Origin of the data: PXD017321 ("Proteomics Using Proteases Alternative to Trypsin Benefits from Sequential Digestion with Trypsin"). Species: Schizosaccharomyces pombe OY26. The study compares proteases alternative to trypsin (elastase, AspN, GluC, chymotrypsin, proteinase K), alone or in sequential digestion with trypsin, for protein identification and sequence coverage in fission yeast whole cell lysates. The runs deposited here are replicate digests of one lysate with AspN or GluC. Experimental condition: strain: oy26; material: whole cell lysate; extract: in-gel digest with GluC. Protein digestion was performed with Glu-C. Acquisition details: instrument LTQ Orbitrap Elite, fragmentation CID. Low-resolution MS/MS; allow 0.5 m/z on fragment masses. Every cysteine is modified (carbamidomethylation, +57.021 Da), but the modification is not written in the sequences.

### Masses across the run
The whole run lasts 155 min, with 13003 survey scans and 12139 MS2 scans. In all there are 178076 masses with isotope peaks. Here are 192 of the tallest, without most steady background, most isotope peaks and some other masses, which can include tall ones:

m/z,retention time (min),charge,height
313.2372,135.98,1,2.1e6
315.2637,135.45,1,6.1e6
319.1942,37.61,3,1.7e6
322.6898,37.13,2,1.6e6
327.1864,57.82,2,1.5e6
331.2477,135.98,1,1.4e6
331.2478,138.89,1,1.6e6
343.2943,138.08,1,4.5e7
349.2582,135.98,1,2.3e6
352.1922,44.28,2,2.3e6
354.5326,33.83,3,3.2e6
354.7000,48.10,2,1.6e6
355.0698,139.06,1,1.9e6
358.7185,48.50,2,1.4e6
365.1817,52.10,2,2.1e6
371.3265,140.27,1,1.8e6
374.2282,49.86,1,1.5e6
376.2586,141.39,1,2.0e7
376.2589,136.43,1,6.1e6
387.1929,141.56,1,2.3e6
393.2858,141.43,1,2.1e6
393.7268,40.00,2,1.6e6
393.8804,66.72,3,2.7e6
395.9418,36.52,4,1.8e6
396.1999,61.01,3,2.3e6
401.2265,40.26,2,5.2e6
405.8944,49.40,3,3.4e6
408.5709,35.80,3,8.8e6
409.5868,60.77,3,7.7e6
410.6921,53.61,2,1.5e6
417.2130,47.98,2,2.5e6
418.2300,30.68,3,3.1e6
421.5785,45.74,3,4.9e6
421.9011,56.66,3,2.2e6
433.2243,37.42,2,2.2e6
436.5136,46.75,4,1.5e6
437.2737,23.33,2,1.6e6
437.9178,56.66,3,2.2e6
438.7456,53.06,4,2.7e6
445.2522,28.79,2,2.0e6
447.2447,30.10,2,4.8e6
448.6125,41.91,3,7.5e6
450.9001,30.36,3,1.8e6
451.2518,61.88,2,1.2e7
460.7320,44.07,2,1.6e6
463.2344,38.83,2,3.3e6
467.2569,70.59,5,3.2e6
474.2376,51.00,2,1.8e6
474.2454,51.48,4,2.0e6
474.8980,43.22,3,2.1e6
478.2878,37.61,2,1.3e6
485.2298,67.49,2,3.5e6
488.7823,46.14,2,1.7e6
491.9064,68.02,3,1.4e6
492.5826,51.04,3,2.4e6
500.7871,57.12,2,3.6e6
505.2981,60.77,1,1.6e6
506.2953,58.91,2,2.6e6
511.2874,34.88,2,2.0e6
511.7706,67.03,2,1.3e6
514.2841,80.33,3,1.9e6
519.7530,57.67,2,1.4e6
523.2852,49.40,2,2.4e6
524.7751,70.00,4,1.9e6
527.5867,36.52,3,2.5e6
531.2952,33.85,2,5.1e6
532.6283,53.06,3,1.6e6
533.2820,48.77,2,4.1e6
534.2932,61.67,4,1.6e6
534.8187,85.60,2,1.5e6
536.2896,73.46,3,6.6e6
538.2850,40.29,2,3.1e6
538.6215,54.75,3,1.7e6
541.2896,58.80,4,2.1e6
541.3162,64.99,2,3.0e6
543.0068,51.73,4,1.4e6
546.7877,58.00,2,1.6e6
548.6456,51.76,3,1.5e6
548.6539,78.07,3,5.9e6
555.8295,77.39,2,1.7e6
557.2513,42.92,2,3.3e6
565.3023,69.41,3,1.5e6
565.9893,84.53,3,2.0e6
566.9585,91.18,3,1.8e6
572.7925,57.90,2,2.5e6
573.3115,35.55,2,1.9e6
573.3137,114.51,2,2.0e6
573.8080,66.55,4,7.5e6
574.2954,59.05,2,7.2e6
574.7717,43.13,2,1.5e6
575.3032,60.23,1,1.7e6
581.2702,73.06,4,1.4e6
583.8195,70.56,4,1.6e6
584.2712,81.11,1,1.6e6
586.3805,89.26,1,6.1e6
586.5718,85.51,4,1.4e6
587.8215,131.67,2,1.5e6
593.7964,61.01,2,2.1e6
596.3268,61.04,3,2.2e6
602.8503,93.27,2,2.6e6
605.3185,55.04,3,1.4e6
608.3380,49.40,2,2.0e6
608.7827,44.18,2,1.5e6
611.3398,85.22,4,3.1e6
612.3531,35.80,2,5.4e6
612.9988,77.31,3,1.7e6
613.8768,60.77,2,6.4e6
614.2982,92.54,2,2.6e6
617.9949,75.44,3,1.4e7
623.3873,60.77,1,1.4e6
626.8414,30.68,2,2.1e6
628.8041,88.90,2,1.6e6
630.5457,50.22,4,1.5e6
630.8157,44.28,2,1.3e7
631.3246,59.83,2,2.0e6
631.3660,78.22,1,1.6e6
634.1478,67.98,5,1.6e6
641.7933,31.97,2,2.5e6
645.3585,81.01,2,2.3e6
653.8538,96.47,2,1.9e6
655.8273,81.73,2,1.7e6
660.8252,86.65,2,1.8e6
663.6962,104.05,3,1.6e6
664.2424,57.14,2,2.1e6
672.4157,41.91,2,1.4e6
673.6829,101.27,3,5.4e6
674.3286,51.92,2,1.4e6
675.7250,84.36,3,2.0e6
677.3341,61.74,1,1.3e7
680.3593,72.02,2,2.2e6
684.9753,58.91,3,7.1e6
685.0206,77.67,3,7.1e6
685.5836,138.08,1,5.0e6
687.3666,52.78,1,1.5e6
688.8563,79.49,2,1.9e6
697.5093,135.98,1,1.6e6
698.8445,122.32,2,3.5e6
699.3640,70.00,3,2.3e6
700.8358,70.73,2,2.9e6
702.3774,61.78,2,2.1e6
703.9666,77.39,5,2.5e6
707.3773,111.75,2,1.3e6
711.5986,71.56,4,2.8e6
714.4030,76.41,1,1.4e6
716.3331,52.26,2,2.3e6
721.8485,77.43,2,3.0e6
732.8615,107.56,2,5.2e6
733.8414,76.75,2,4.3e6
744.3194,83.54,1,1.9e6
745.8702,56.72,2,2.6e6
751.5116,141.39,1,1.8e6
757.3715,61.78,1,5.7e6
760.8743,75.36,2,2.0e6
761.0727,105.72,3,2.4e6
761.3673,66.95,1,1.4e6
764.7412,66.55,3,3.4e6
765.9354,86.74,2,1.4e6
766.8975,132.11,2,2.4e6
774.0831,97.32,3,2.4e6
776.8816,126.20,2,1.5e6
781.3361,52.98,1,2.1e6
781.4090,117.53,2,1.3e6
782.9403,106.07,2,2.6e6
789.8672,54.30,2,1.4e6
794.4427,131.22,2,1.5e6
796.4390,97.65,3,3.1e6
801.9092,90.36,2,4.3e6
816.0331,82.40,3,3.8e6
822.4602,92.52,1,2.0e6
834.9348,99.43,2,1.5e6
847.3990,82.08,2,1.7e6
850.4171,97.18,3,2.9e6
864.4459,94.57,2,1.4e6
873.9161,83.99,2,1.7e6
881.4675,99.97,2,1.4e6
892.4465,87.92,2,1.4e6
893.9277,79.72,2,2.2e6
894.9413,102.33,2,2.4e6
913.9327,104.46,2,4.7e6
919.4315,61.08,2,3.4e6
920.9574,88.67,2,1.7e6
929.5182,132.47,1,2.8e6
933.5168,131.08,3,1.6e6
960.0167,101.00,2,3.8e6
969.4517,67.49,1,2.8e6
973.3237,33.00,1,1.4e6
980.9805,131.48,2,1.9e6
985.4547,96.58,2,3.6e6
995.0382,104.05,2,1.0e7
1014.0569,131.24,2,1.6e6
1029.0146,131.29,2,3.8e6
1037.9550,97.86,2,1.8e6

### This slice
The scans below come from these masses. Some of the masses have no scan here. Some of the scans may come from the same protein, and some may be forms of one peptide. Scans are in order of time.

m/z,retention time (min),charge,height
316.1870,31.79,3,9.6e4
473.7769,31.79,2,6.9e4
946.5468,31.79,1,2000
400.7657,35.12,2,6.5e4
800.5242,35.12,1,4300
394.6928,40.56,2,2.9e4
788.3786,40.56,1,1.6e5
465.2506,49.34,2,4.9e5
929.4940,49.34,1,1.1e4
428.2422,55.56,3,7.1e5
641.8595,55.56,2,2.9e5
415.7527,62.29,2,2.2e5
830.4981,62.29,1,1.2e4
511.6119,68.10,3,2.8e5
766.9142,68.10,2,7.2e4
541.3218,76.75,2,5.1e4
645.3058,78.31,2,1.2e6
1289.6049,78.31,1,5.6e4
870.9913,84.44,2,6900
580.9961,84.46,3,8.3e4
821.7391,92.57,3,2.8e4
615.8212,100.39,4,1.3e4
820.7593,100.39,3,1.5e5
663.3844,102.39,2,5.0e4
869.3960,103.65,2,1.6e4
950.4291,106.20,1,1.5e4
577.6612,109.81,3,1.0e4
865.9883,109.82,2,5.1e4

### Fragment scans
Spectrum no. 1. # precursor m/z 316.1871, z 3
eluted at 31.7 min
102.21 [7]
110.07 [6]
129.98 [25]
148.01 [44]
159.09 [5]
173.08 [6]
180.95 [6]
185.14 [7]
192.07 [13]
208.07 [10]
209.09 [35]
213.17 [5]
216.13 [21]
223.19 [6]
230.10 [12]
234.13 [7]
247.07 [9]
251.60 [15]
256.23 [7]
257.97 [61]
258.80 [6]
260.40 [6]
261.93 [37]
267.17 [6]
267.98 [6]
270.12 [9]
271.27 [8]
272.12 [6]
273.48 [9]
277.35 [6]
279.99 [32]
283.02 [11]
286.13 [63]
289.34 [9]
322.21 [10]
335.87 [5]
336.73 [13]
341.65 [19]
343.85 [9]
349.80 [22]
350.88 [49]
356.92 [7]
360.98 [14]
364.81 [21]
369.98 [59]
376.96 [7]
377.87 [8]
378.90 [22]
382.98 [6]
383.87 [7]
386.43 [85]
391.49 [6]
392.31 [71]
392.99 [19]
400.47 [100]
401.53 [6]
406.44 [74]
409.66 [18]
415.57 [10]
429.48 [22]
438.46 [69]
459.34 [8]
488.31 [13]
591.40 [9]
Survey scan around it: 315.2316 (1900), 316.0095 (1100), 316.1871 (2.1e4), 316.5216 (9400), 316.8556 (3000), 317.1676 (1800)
Hits:
1. AHIHKIVE (prob. 99%)
Source protein: Elongation factor 3 (tef3, O94489)
Peak annotations:
imm(H)	110.07
y1-H2O	129.98
y1	148.01
b2	209.09
b4^2	230.10
y2	247.07
b3	322.21
b6^2	350.88
y6^2	369.98
b7^2	400.47
y7^2	438.46
b4	459.34
y4	488.31

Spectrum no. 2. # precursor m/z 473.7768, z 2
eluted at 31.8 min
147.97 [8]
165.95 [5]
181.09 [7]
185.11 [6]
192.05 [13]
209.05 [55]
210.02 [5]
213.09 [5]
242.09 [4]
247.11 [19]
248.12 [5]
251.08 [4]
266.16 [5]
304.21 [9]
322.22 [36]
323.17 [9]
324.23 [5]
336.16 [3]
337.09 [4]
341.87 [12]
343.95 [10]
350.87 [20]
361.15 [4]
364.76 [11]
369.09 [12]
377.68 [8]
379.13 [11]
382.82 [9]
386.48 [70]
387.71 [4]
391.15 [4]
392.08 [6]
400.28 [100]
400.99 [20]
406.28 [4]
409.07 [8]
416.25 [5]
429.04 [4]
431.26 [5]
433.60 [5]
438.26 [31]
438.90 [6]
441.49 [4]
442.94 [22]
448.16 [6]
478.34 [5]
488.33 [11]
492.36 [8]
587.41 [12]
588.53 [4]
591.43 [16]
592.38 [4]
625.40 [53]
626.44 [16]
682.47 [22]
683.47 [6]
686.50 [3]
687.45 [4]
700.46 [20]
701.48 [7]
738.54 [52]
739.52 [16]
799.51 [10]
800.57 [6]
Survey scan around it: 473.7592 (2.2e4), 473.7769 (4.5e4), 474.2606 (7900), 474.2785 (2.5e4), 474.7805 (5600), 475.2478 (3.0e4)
Same neutral mass as scan 1, in a different charge state and at about the same time. The peaks in common include that scan's b2, b3, b6^2, b7^2, y1, y2, y4 and y7^2.
Hits:
1. AHIHKIVE (prob. 99%)
Source protein: Elongation factor 3 (tef3, O94489)
Peak annotations:
y1	147.97
a2	181.09
b2	209.05
y2	247.11
b3-H2O	304.21
b3	322.22
b6^2	350.87
b7^2	400.28
a4	431.26
y7^2	438.26
y4	488.33
b5	587.41
b5 isotope	588.53
y5	625.40
y5 isotope	626.44
b6-H2O	682.47
b6	700.46
b6 isotope	701.48
y6	738.54
y6 isotope	739.52
b7	799.51
b7 isotope	800.57

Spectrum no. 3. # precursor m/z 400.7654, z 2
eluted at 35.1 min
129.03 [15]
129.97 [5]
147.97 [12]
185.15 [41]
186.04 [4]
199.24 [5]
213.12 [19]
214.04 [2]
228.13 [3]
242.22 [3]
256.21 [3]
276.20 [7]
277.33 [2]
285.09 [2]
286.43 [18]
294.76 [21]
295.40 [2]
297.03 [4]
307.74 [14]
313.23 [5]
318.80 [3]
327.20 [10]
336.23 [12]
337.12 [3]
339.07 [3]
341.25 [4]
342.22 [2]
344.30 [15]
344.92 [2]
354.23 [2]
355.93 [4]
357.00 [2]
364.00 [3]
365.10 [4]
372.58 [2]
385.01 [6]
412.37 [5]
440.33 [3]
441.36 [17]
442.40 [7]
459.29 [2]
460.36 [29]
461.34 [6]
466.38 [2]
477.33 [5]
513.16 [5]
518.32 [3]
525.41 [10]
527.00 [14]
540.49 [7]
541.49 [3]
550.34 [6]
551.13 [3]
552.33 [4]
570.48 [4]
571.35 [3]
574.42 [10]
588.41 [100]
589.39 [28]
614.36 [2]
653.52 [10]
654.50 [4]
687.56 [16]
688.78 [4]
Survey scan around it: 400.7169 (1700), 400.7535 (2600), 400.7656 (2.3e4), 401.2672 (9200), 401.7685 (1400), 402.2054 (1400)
Hits:
1. IVKALKE (prob. 95%)
Source protein: Elongation factor 3 (tef3, O94489)
Peak annotations:
y1	147.97
a2	185.15
b2	213.12
y2	276.20
y5^2	294.76
a3	313.23
b3	341.25
y6^2	344.30
b4	412.37
y4	460.36
y4 isotope	461.34
b5	525.41
y5-H2O	570.48
y5	588.41
y5 isotope	589.39
b6	653.52
b6 isotope	654.50
y6	687.56

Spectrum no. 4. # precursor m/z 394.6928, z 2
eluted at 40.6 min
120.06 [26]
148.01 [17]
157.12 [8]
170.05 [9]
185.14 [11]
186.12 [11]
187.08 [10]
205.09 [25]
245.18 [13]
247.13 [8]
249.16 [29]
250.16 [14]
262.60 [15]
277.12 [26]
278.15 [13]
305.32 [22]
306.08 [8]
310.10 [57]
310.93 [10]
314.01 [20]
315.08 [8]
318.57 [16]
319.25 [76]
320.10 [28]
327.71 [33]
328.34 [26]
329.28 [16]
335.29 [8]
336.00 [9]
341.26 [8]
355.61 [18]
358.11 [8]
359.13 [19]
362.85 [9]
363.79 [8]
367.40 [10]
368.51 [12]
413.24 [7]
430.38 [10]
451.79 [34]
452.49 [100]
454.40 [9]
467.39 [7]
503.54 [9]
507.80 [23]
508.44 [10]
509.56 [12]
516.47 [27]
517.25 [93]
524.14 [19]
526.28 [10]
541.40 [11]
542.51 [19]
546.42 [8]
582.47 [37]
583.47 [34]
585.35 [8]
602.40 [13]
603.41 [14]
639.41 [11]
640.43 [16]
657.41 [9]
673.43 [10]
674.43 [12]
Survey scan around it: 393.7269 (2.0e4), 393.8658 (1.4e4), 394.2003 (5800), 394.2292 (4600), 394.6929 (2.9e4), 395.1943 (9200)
Hits:
1. VSTAANPE (prob. 90%)
Source protein: Elongation factor 3 (tef3, O94489)
Peak annotations:
y1	148.01
y2	245.18
y3 or b4	359.13
b5 or y4	430.38
b6-H2O	526.28
y6-NH3	585.35
y6	602.40

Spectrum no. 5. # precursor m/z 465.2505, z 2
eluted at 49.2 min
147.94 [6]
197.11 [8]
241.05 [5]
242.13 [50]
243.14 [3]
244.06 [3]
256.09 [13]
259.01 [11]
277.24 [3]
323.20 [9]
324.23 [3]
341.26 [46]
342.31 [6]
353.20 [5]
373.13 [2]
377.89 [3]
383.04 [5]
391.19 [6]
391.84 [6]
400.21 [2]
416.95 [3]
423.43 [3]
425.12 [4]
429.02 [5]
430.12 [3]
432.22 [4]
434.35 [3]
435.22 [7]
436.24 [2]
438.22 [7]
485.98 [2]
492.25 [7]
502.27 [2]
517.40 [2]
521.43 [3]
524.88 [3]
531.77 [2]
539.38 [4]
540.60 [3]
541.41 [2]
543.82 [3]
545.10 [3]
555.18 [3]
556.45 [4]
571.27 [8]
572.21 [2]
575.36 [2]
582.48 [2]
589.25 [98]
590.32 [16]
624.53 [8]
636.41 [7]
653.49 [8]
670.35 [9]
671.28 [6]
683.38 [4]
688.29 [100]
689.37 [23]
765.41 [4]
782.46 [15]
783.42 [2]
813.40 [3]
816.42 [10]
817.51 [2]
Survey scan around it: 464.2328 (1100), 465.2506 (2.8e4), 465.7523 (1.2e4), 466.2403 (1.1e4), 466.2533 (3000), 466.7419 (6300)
Hits:
1. IKVPTNEE (prob. 99%)
Source protein: Elongation factor 3 (tef3, O94489)
Peak annotations:
b2	242.13
y2-H2O	259.01
y2	277.24
b3-H2O	323.20
b3	341.26
y3-H2O	373.13
y3	391.19
b4	438.22
y4	492.25
b5-H2O	521.43
b5	539.38
y5-H2O	571.27
y5	589.25
y5 isotope	590.32
b6-NH3	636.41
b6	653.49
y6-H2O	670.35
y6	688.29
y6 isotope	689.37
b7-NH3	765.41
b7	782.46
b7 isotope	783.42
y7	816.42
y7 isotope	817.51

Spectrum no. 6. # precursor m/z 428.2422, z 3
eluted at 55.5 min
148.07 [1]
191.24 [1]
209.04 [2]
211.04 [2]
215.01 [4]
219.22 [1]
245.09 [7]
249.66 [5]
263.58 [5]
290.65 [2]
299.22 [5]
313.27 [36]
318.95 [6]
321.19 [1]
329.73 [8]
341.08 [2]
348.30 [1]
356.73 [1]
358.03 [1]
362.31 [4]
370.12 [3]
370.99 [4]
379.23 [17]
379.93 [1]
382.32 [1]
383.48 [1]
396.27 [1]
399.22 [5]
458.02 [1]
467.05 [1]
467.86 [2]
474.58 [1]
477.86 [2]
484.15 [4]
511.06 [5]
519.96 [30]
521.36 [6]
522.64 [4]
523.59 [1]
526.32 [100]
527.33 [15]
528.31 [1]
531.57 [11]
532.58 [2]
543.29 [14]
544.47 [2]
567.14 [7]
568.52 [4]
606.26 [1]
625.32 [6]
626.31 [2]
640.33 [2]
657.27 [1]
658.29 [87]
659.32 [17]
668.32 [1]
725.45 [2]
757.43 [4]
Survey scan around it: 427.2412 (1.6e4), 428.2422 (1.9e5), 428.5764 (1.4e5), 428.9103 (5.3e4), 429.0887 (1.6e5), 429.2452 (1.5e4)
Hits:
1. RVGNVVDGKIPE (prob. 99%)
Source protein: Elongation factor 3 (tef3, O94489)
Peak annotations:
y2	245.09
b6^2 or b3	313.27
y6^2	329.73
y7^2	379.23
b10^2	519.96
b5	526.32
b5 isotope	527.33
y5	543.29
y5 isotope	544.47
b11^2	568.52
b6	625.32
b6 isotope	626.31
y6-H2O	640.33
y6	658.29
y6 isotope	659.32
y7	757.43

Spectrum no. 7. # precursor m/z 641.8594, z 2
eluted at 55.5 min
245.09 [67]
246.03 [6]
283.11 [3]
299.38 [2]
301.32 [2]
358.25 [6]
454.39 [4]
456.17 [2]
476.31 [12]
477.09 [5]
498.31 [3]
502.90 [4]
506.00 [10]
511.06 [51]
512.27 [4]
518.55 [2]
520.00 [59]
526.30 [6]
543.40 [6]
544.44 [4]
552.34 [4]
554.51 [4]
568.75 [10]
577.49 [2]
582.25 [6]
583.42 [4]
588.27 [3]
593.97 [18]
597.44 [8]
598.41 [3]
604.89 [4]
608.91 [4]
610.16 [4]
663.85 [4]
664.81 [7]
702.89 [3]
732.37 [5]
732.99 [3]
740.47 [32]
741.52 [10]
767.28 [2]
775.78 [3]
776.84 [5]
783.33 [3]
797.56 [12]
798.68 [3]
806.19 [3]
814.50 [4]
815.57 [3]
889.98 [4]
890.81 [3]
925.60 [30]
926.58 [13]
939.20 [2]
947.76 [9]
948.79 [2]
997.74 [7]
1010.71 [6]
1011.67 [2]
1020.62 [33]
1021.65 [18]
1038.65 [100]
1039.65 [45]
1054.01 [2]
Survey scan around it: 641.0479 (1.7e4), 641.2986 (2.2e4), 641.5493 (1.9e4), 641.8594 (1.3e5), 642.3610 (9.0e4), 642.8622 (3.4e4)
The same neutral mass as scan 6, in a different charge state and at about the same time. Recurring here: that scan's b10^2, y2 and y5.
Hits:
1. RVGNVVDGKIPE (prob. 99%)
Source protein: Elongation factor 3 (tef3, O94489)
Peak annotations:
y2	245.09
y3	358.25
a5	498.31
b10^2	520.00
y5	543.40
a6	597.44
b7	740.47
b7 isotope	741.52
b8	797.56
b8 isotope	798.68
b9	925.60
b9 isotope	926.58
b10-H2O	1020.62
b10	1038.65
b10 isotope	1039.65

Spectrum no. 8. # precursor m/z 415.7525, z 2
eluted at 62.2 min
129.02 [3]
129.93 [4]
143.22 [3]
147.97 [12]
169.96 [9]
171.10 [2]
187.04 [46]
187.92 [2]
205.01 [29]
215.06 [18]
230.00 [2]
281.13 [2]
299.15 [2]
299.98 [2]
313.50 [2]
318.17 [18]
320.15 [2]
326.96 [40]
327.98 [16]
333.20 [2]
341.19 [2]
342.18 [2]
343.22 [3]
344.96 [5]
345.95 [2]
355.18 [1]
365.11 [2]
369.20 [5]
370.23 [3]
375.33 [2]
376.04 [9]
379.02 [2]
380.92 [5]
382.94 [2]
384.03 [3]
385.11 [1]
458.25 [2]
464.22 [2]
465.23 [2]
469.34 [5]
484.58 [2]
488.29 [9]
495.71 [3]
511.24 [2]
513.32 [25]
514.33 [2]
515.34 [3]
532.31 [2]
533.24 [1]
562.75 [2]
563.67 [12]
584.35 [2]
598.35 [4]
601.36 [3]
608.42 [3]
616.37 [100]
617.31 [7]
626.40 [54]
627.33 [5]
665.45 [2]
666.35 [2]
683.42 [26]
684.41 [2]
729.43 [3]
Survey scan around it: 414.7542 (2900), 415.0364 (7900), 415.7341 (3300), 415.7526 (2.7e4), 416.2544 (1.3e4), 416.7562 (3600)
Hits:
1. TLKAVLGE (prob. 99%)
Source protein: Elongation factor 3 (tef3, O94489)
Peak annotations:
y1-H2O	129.93
y1	147.97
a2	187.04
y2	205.01
b2	215.06
y3	318.17
b3	343.22
y5	488.29
b5	513.32
b5 isotope	514.33
y6-H2O	598.35
b6-H2O	608.42
y6	616.37
y6 isotope	617.31
b6	626.40
b6 isotope	627.33
b7-H2O	665.45
b7-NH3	666.35
b7	683.42
b7 isotope	684.41
y7	729.43

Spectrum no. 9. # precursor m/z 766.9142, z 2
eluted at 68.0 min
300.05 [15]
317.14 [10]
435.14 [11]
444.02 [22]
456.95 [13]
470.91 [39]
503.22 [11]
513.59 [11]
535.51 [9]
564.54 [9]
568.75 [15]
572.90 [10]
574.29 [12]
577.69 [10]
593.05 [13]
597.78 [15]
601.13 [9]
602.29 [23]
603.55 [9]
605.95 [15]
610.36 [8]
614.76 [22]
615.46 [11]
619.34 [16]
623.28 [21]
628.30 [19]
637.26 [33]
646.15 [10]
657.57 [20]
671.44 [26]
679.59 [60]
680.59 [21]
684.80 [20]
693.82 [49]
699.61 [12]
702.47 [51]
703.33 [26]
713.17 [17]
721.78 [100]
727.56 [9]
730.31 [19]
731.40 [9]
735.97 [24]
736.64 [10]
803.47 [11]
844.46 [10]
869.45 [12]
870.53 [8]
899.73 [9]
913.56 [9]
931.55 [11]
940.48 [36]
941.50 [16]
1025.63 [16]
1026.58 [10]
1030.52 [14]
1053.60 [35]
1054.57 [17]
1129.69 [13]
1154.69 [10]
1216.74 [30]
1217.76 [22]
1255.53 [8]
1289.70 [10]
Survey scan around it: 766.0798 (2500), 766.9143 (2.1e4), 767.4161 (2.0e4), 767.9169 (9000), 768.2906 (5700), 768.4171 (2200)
Hits:
1. CRSVVQRAITTLE (prob. 99%)
Source protein: Elongation factor 3 (tef3, O94489)
Peak annotations:
b2-NH3	300.05
b2	317.14
b4	503.22
a5	574.29
b5	602.29
b11^2	637.26
b12^2	693.82
b6	730.31
b6 isotope	731.40
y7	803.47
b7-NH3	869.45
b7-NH3 isotope	870.53
y8	931.55
b8-NH3	940.48
b8-NH3 isotope	941.50
y9	1030.52
b9-NH3	1053.60
b9-NH3 isotope	1054.57
y10	1129.69
b10-NH3	1154.69
y11	1216.74
y11 isotope	1217.76

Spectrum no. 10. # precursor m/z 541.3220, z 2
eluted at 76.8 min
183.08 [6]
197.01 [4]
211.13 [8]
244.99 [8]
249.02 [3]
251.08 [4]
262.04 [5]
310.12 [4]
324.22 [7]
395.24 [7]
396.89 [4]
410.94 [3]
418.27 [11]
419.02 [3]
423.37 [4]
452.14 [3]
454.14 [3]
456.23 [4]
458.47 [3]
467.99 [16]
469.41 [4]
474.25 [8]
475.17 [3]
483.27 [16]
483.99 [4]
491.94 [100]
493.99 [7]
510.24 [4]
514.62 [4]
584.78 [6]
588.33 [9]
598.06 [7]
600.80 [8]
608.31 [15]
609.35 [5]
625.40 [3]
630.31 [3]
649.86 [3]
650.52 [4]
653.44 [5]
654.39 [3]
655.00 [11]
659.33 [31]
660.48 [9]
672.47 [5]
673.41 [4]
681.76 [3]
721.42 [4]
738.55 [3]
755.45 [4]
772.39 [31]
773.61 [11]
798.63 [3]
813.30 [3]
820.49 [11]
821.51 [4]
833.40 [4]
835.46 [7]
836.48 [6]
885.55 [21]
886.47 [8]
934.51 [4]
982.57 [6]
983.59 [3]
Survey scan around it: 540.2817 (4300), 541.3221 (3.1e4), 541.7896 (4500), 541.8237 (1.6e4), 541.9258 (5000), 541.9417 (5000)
Hits:
1. VPLLARGLNE (prob. 99%)
Source protein: Elongation factor 3 (tef3, O94489)
Peak annotations:
b2	197.01
y2-NH3	244.99
y2	262.04
b3	310.12
a4	395.24
b4	423.37
b9^2	467.99
y9^2	491.94
y5	588.33
b6	650.52
y6	659.33
y6 isotope	660.48
y7-NH3	755.45
y7	772.39
b8	820.49
b8 isotope	821.51
y8	885.55
y8 isotope	886.47
b9	934.51
y9	982.57
y9 isotope	983.59

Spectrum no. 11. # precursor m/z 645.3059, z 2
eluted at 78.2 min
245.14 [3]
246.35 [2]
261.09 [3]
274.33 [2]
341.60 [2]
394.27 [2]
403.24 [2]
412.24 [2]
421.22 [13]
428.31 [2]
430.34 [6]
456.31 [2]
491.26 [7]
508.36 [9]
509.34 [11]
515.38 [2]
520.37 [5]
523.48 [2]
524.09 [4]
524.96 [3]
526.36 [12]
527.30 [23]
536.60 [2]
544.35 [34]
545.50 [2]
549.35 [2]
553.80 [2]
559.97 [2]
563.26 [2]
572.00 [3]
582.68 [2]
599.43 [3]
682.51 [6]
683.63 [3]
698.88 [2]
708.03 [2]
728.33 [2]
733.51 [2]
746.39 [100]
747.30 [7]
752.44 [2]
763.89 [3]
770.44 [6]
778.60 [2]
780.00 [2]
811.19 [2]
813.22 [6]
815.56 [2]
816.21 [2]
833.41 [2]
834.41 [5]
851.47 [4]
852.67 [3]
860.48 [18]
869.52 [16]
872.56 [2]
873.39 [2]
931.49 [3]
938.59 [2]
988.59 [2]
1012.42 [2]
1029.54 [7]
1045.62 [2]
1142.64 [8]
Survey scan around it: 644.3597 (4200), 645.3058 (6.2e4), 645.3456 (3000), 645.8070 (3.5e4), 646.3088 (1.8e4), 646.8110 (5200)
Hits:
1. VSTAANPEVCLE (prob. 99%)
Source protein: Elongation factor 3 (tef3, O94489)
Peak annotations:
y2	261.09
y3-H2O	403.24
b5-H2O	412.24
y3	421.22
b5	430.34
y4	520.37
b6-H2O	526.36
b6-NH3	527.30
b6	544.35
b6 isotope	545.50
y6-H2O	728.33
y6	746.39
y6 isotope	747.30
b8-H2O	752.44
b8	770.44
b9-H2O	851.47
y7	860.48
b9	869.52
y8	931.49
b10	1029.54
b11	1142.64

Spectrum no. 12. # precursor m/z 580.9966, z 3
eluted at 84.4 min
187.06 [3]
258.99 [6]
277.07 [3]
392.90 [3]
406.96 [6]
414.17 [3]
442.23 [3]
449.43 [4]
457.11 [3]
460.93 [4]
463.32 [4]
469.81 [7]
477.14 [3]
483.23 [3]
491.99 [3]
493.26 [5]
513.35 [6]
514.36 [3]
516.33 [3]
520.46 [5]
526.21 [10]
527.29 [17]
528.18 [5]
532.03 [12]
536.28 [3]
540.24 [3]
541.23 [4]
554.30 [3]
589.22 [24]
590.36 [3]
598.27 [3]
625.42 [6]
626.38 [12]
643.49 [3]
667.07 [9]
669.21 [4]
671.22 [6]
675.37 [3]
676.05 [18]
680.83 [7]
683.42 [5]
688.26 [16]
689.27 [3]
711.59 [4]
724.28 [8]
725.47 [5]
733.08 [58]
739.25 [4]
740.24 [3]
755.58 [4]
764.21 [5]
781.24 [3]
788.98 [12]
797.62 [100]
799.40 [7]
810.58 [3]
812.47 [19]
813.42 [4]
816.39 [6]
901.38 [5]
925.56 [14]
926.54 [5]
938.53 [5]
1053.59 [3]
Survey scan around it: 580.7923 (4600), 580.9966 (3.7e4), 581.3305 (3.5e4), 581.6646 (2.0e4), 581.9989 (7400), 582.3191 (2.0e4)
Relative to scan 5, this peptide measures about 811.48 Da heavier. The peaks in common include that scan's y2, y5, y6 and y7. Moved by the same mass: that scan's b2 to 1053.59 (b10 here).
Hits:
1. TLKAVLGEIKVPTNEE (prob. 99%)
Source protein: Elongation factor 3 (tef3, O94489)
Peak annotations:
y2	277.07
b4	414.17
b9^2	463.32
b5	513.35
b5 isotope	514.36
b10^2	527.29
b15^3	532.03
y5	589.22
y5 isotope	590.36
b12^2	625.42
b6	626.38
b13-H2O^2	667.07
b13^2	676.05
b7	683.42
y6	688.26
y6 isotope	689.27
b14-H2O^2 or b14-NH3^2	724.28
b14^2	733.08
b15^2	797.62
y7-NH3	799.40
b8	812.47
b8 isotope	813.42
y7	816.39
b9	925.56
b9 isotope	926.54
b10	1053.59

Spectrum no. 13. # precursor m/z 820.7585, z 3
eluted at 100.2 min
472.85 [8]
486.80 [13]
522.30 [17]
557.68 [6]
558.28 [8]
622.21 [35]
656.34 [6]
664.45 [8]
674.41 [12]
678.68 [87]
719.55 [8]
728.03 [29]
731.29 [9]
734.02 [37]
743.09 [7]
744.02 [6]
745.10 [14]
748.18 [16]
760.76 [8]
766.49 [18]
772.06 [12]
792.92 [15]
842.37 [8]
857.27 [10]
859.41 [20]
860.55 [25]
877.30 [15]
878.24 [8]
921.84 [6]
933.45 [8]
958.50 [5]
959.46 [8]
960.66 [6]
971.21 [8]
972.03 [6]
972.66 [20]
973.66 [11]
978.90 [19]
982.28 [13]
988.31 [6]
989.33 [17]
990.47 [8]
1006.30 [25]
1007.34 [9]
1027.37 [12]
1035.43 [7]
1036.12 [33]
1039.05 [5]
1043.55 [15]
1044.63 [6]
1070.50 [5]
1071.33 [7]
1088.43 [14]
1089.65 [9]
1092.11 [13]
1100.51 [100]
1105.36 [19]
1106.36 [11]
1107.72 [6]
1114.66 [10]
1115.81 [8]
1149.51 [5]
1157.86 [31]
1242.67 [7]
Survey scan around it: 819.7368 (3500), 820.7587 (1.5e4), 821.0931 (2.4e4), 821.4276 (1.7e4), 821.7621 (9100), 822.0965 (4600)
Hits:
1. VIAKYVANIAAQLVEEKDNENE (prob. 99%)
Source protein: Elongation factor 3 (tef3, O94489)
Peak annotations:
b9^2	486.80
b10^2	522.30
b11^2	557.68
b12^2	622.21
b6-H2O	656.34
b6	674.41
b13^2	678.68
b14^2	728.03
b20^3	734.02
y13^2	745.10
y6	748.18
b8-NH3	842.37
b16^2	857.27
b8	859.41
y7	877.30
y7 isotope	878.24
b18^2	978.90
y8-H2O	988.31
y8-NH3	989.33
y8-NH3 isotope	990.47
y8	1006.30
y8 isotope	1007.34
b19^2	1035.43
b10	1043.55
b10 isotope	1044.63
b20^2	1100.51
y9	1105.36
y9 isotope	1106.36
b11	1114.66
b11 isotope	1115.81
b12	1242.67

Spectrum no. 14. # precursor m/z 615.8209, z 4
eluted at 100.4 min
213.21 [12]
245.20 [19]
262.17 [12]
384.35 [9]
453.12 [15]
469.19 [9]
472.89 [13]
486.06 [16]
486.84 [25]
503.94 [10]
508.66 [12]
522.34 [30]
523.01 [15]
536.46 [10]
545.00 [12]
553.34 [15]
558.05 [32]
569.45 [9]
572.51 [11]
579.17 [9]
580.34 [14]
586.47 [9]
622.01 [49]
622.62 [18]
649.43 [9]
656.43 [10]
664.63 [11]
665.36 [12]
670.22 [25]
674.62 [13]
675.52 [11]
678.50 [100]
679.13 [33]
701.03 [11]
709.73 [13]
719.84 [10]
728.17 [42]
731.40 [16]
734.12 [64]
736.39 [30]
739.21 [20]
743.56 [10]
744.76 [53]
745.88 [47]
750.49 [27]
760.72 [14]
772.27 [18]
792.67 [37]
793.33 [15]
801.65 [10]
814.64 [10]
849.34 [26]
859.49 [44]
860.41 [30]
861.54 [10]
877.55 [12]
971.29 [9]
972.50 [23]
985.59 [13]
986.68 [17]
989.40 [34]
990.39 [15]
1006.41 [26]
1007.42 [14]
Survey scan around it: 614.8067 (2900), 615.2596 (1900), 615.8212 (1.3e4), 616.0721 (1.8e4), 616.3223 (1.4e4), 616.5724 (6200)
The same neutral mass as scan 13, in a different charge state and at about the same time. The peaks in common include scan 13's b11^2, b12^2, b13^2, b14^2, b20^3, y7, y8 and y13^2.
Hits:
1. VIAKYVANIAAQLVEEKDNENE (prob. 99%)
Source protein: Elongation factor 3 (tef3, O94489)
Peak annotations:
b2	213.21
y2	262.17
b9^2	486.84
y8^2	503.94
b10^2	522.34
y9^2	553.34
b11^2	558.05
b12^2	622.01
b6-H2O	656.43
b13^2	678.50
b14^2	728.17
b20^3	734.12
y13^2	744.76
b15^2	792.67
y14^2	801.65
b8	859.49
b8 isotope	860.41
y7	877.55
b9	972.50
y8	1006.41
y8 isotope	1007.42

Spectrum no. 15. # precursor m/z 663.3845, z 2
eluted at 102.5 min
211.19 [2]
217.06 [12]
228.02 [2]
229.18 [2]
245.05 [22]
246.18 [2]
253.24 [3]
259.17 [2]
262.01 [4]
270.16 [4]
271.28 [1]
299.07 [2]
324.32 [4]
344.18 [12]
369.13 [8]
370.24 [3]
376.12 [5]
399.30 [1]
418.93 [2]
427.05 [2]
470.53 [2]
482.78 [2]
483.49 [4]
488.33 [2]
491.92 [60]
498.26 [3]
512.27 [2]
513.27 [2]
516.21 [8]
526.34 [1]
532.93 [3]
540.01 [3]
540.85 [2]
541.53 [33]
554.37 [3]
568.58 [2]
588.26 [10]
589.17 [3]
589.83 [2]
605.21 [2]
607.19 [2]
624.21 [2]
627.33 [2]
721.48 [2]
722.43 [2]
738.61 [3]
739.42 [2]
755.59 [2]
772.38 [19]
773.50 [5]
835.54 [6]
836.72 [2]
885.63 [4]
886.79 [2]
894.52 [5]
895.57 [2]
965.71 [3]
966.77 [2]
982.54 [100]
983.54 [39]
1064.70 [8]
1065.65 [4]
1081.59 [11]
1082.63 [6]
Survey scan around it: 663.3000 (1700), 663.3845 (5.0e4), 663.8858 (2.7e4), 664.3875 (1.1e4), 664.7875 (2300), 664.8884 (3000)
Against scan 10, the neutral mass is about 244.12 Da heavier. Recurring here: scan 10's y2, y5, y7, y9 and y9^2. Shifted by that mass: that scan's b3 to 554.37 (b5 here), b6 to 894.52 (b8 here), b8 to 1064.70 (b10 here).
Hits:
1. IMVPLLARGLNE (prob. 99%)
Source protein: Elongation factor 3 (tef3, O94489)
Peak annotations:
a2	217.06
b2	245.05
y2	262.01
b3	344.18
y9^2	491.92
y10^2	541.53
b5	554.37
y5	588.26
y5 isotope	589.17
y7	772.38
y7 isotope	773.50
b8	894.52
b8 isotope	895.57
y9	982.54
y9 isotope	983.54
b10	1064.70
b10 isotope	1065.65
y10	1081.59
y10 isotope	1082.63

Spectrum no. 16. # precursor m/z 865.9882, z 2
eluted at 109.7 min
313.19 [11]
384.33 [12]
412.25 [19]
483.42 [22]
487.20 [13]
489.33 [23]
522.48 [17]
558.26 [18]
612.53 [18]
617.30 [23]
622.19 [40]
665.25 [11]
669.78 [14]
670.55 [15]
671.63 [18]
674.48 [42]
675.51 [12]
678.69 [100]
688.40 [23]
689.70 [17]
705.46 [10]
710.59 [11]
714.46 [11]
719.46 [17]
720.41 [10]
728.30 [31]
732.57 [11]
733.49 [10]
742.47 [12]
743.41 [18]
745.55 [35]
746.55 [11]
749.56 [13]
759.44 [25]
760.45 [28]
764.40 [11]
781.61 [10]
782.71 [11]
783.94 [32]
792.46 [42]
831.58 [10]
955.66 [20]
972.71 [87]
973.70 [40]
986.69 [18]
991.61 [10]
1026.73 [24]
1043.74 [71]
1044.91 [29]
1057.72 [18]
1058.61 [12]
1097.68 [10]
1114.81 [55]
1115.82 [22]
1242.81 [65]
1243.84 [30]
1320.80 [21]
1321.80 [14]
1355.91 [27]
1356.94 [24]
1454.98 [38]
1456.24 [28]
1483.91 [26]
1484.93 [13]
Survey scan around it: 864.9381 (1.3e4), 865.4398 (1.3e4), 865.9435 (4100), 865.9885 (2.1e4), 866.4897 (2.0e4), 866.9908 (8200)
Compared with scan 13, this peptide measures about 729.29 Da lighter. The peaks in common include that scan's b6, b10, b10^2, b11, b12, b12^2, b13^2 and b14^2.
Hits:
1. VIAKYVANIAAQLVEE (prob. 99%)
Source protein: Elongation factor 3 (tef3, O94489)
Peak annotations:
a4	384.33
b4	412.25
y4	489.33
b10^2	522.48
y5	617.30
b12^2	622.19
b6	674.48
b6 isotope	675.51
b13^2	678.69
y6	688.40
b14^2	728.30
y7-NH3	742.47
b7	745.55
b7 isotope	746.55
y7	759.44
b15^2	792.46
a8	831.58
b9-NH3	955.66
b9	972.71
b9 isotope	973.70
y9	986.69
b10-NH3	1026.73
b10	1043.74
b10 isotope	1044.91
y10	1057.72
y10 isotope	1058.61
b11-NH3	1097.68
b11	1114.81
b11 isotope	1115.82
b12	1242.81
b12 isotope	1243.84
b13	1355.91
b13 isotope	1356.94
b14	1454.98

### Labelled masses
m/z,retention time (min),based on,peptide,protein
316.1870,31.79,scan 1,AHIHKIVE,tef3
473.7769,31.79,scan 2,AHIHKIVE,tef3
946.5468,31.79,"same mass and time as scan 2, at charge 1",AHIHKIVE,tef3
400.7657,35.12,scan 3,IVKALKE,tef3
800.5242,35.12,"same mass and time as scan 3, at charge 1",IVKALKE,tef3
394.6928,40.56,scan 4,VSTAANPE,tef3
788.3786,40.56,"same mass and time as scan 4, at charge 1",VSTAANPE,tef3
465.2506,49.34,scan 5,IKVPTNEE,tef3
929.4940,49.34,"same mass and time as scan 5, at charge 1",IKVPTNEE,tef3
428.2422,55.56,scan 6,RVGNVVDGKIPE,tef3
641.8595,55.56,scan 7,RVGNVVDGKIPE,tef3
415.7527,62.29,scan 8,TLKAVLGE,tef3
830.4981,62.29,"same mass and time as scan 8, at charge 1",TLKAVLGE,tef3
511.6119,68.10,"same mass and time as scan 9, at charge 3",CRSVVQRAITTLE,tef3
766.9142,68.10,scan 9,CRSVVQRAITTLE,tef3
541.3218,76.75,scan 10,VPLLARGLNE,tef3
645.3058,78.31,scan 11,VSTAANPEVCLE,tef3
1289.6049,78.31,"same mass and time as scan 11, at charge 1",VSTAANPEVCLE,tef3
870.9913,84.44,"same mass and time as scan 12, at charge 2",TLKAVLGEIKVPTNEE,tef3
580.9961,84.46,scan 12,TLKAVLGEIKVPTNEE,tef3
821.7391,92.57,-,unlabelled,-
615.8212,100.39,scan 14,VIAKYVANIAAQLVEEKDNENE,tef3
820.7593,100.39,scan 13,VIAKYVANIAAQLVEEKDNENE,tef3
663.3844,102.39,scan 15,IMVPLLARGLNE,tef3
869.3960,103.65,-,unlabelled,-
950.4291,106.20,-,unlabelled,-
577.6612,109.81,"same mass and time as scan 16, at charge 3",VIAKYVANIAAQLVEE,tef3
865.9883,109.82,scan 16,VIAKYVANIAAQLVEE,tef3

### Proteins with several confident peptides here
- Scans 1, 2, 3, 4, 5, 6, 7, 8, 9, 10, 11, 12, 13, 14, 15 and 16: 13 peptides of Elongation factor 3 (tef3, O94489). These scans cover residues 251-262, 311-385, 402-409 and 528-534 of its 1047 residues.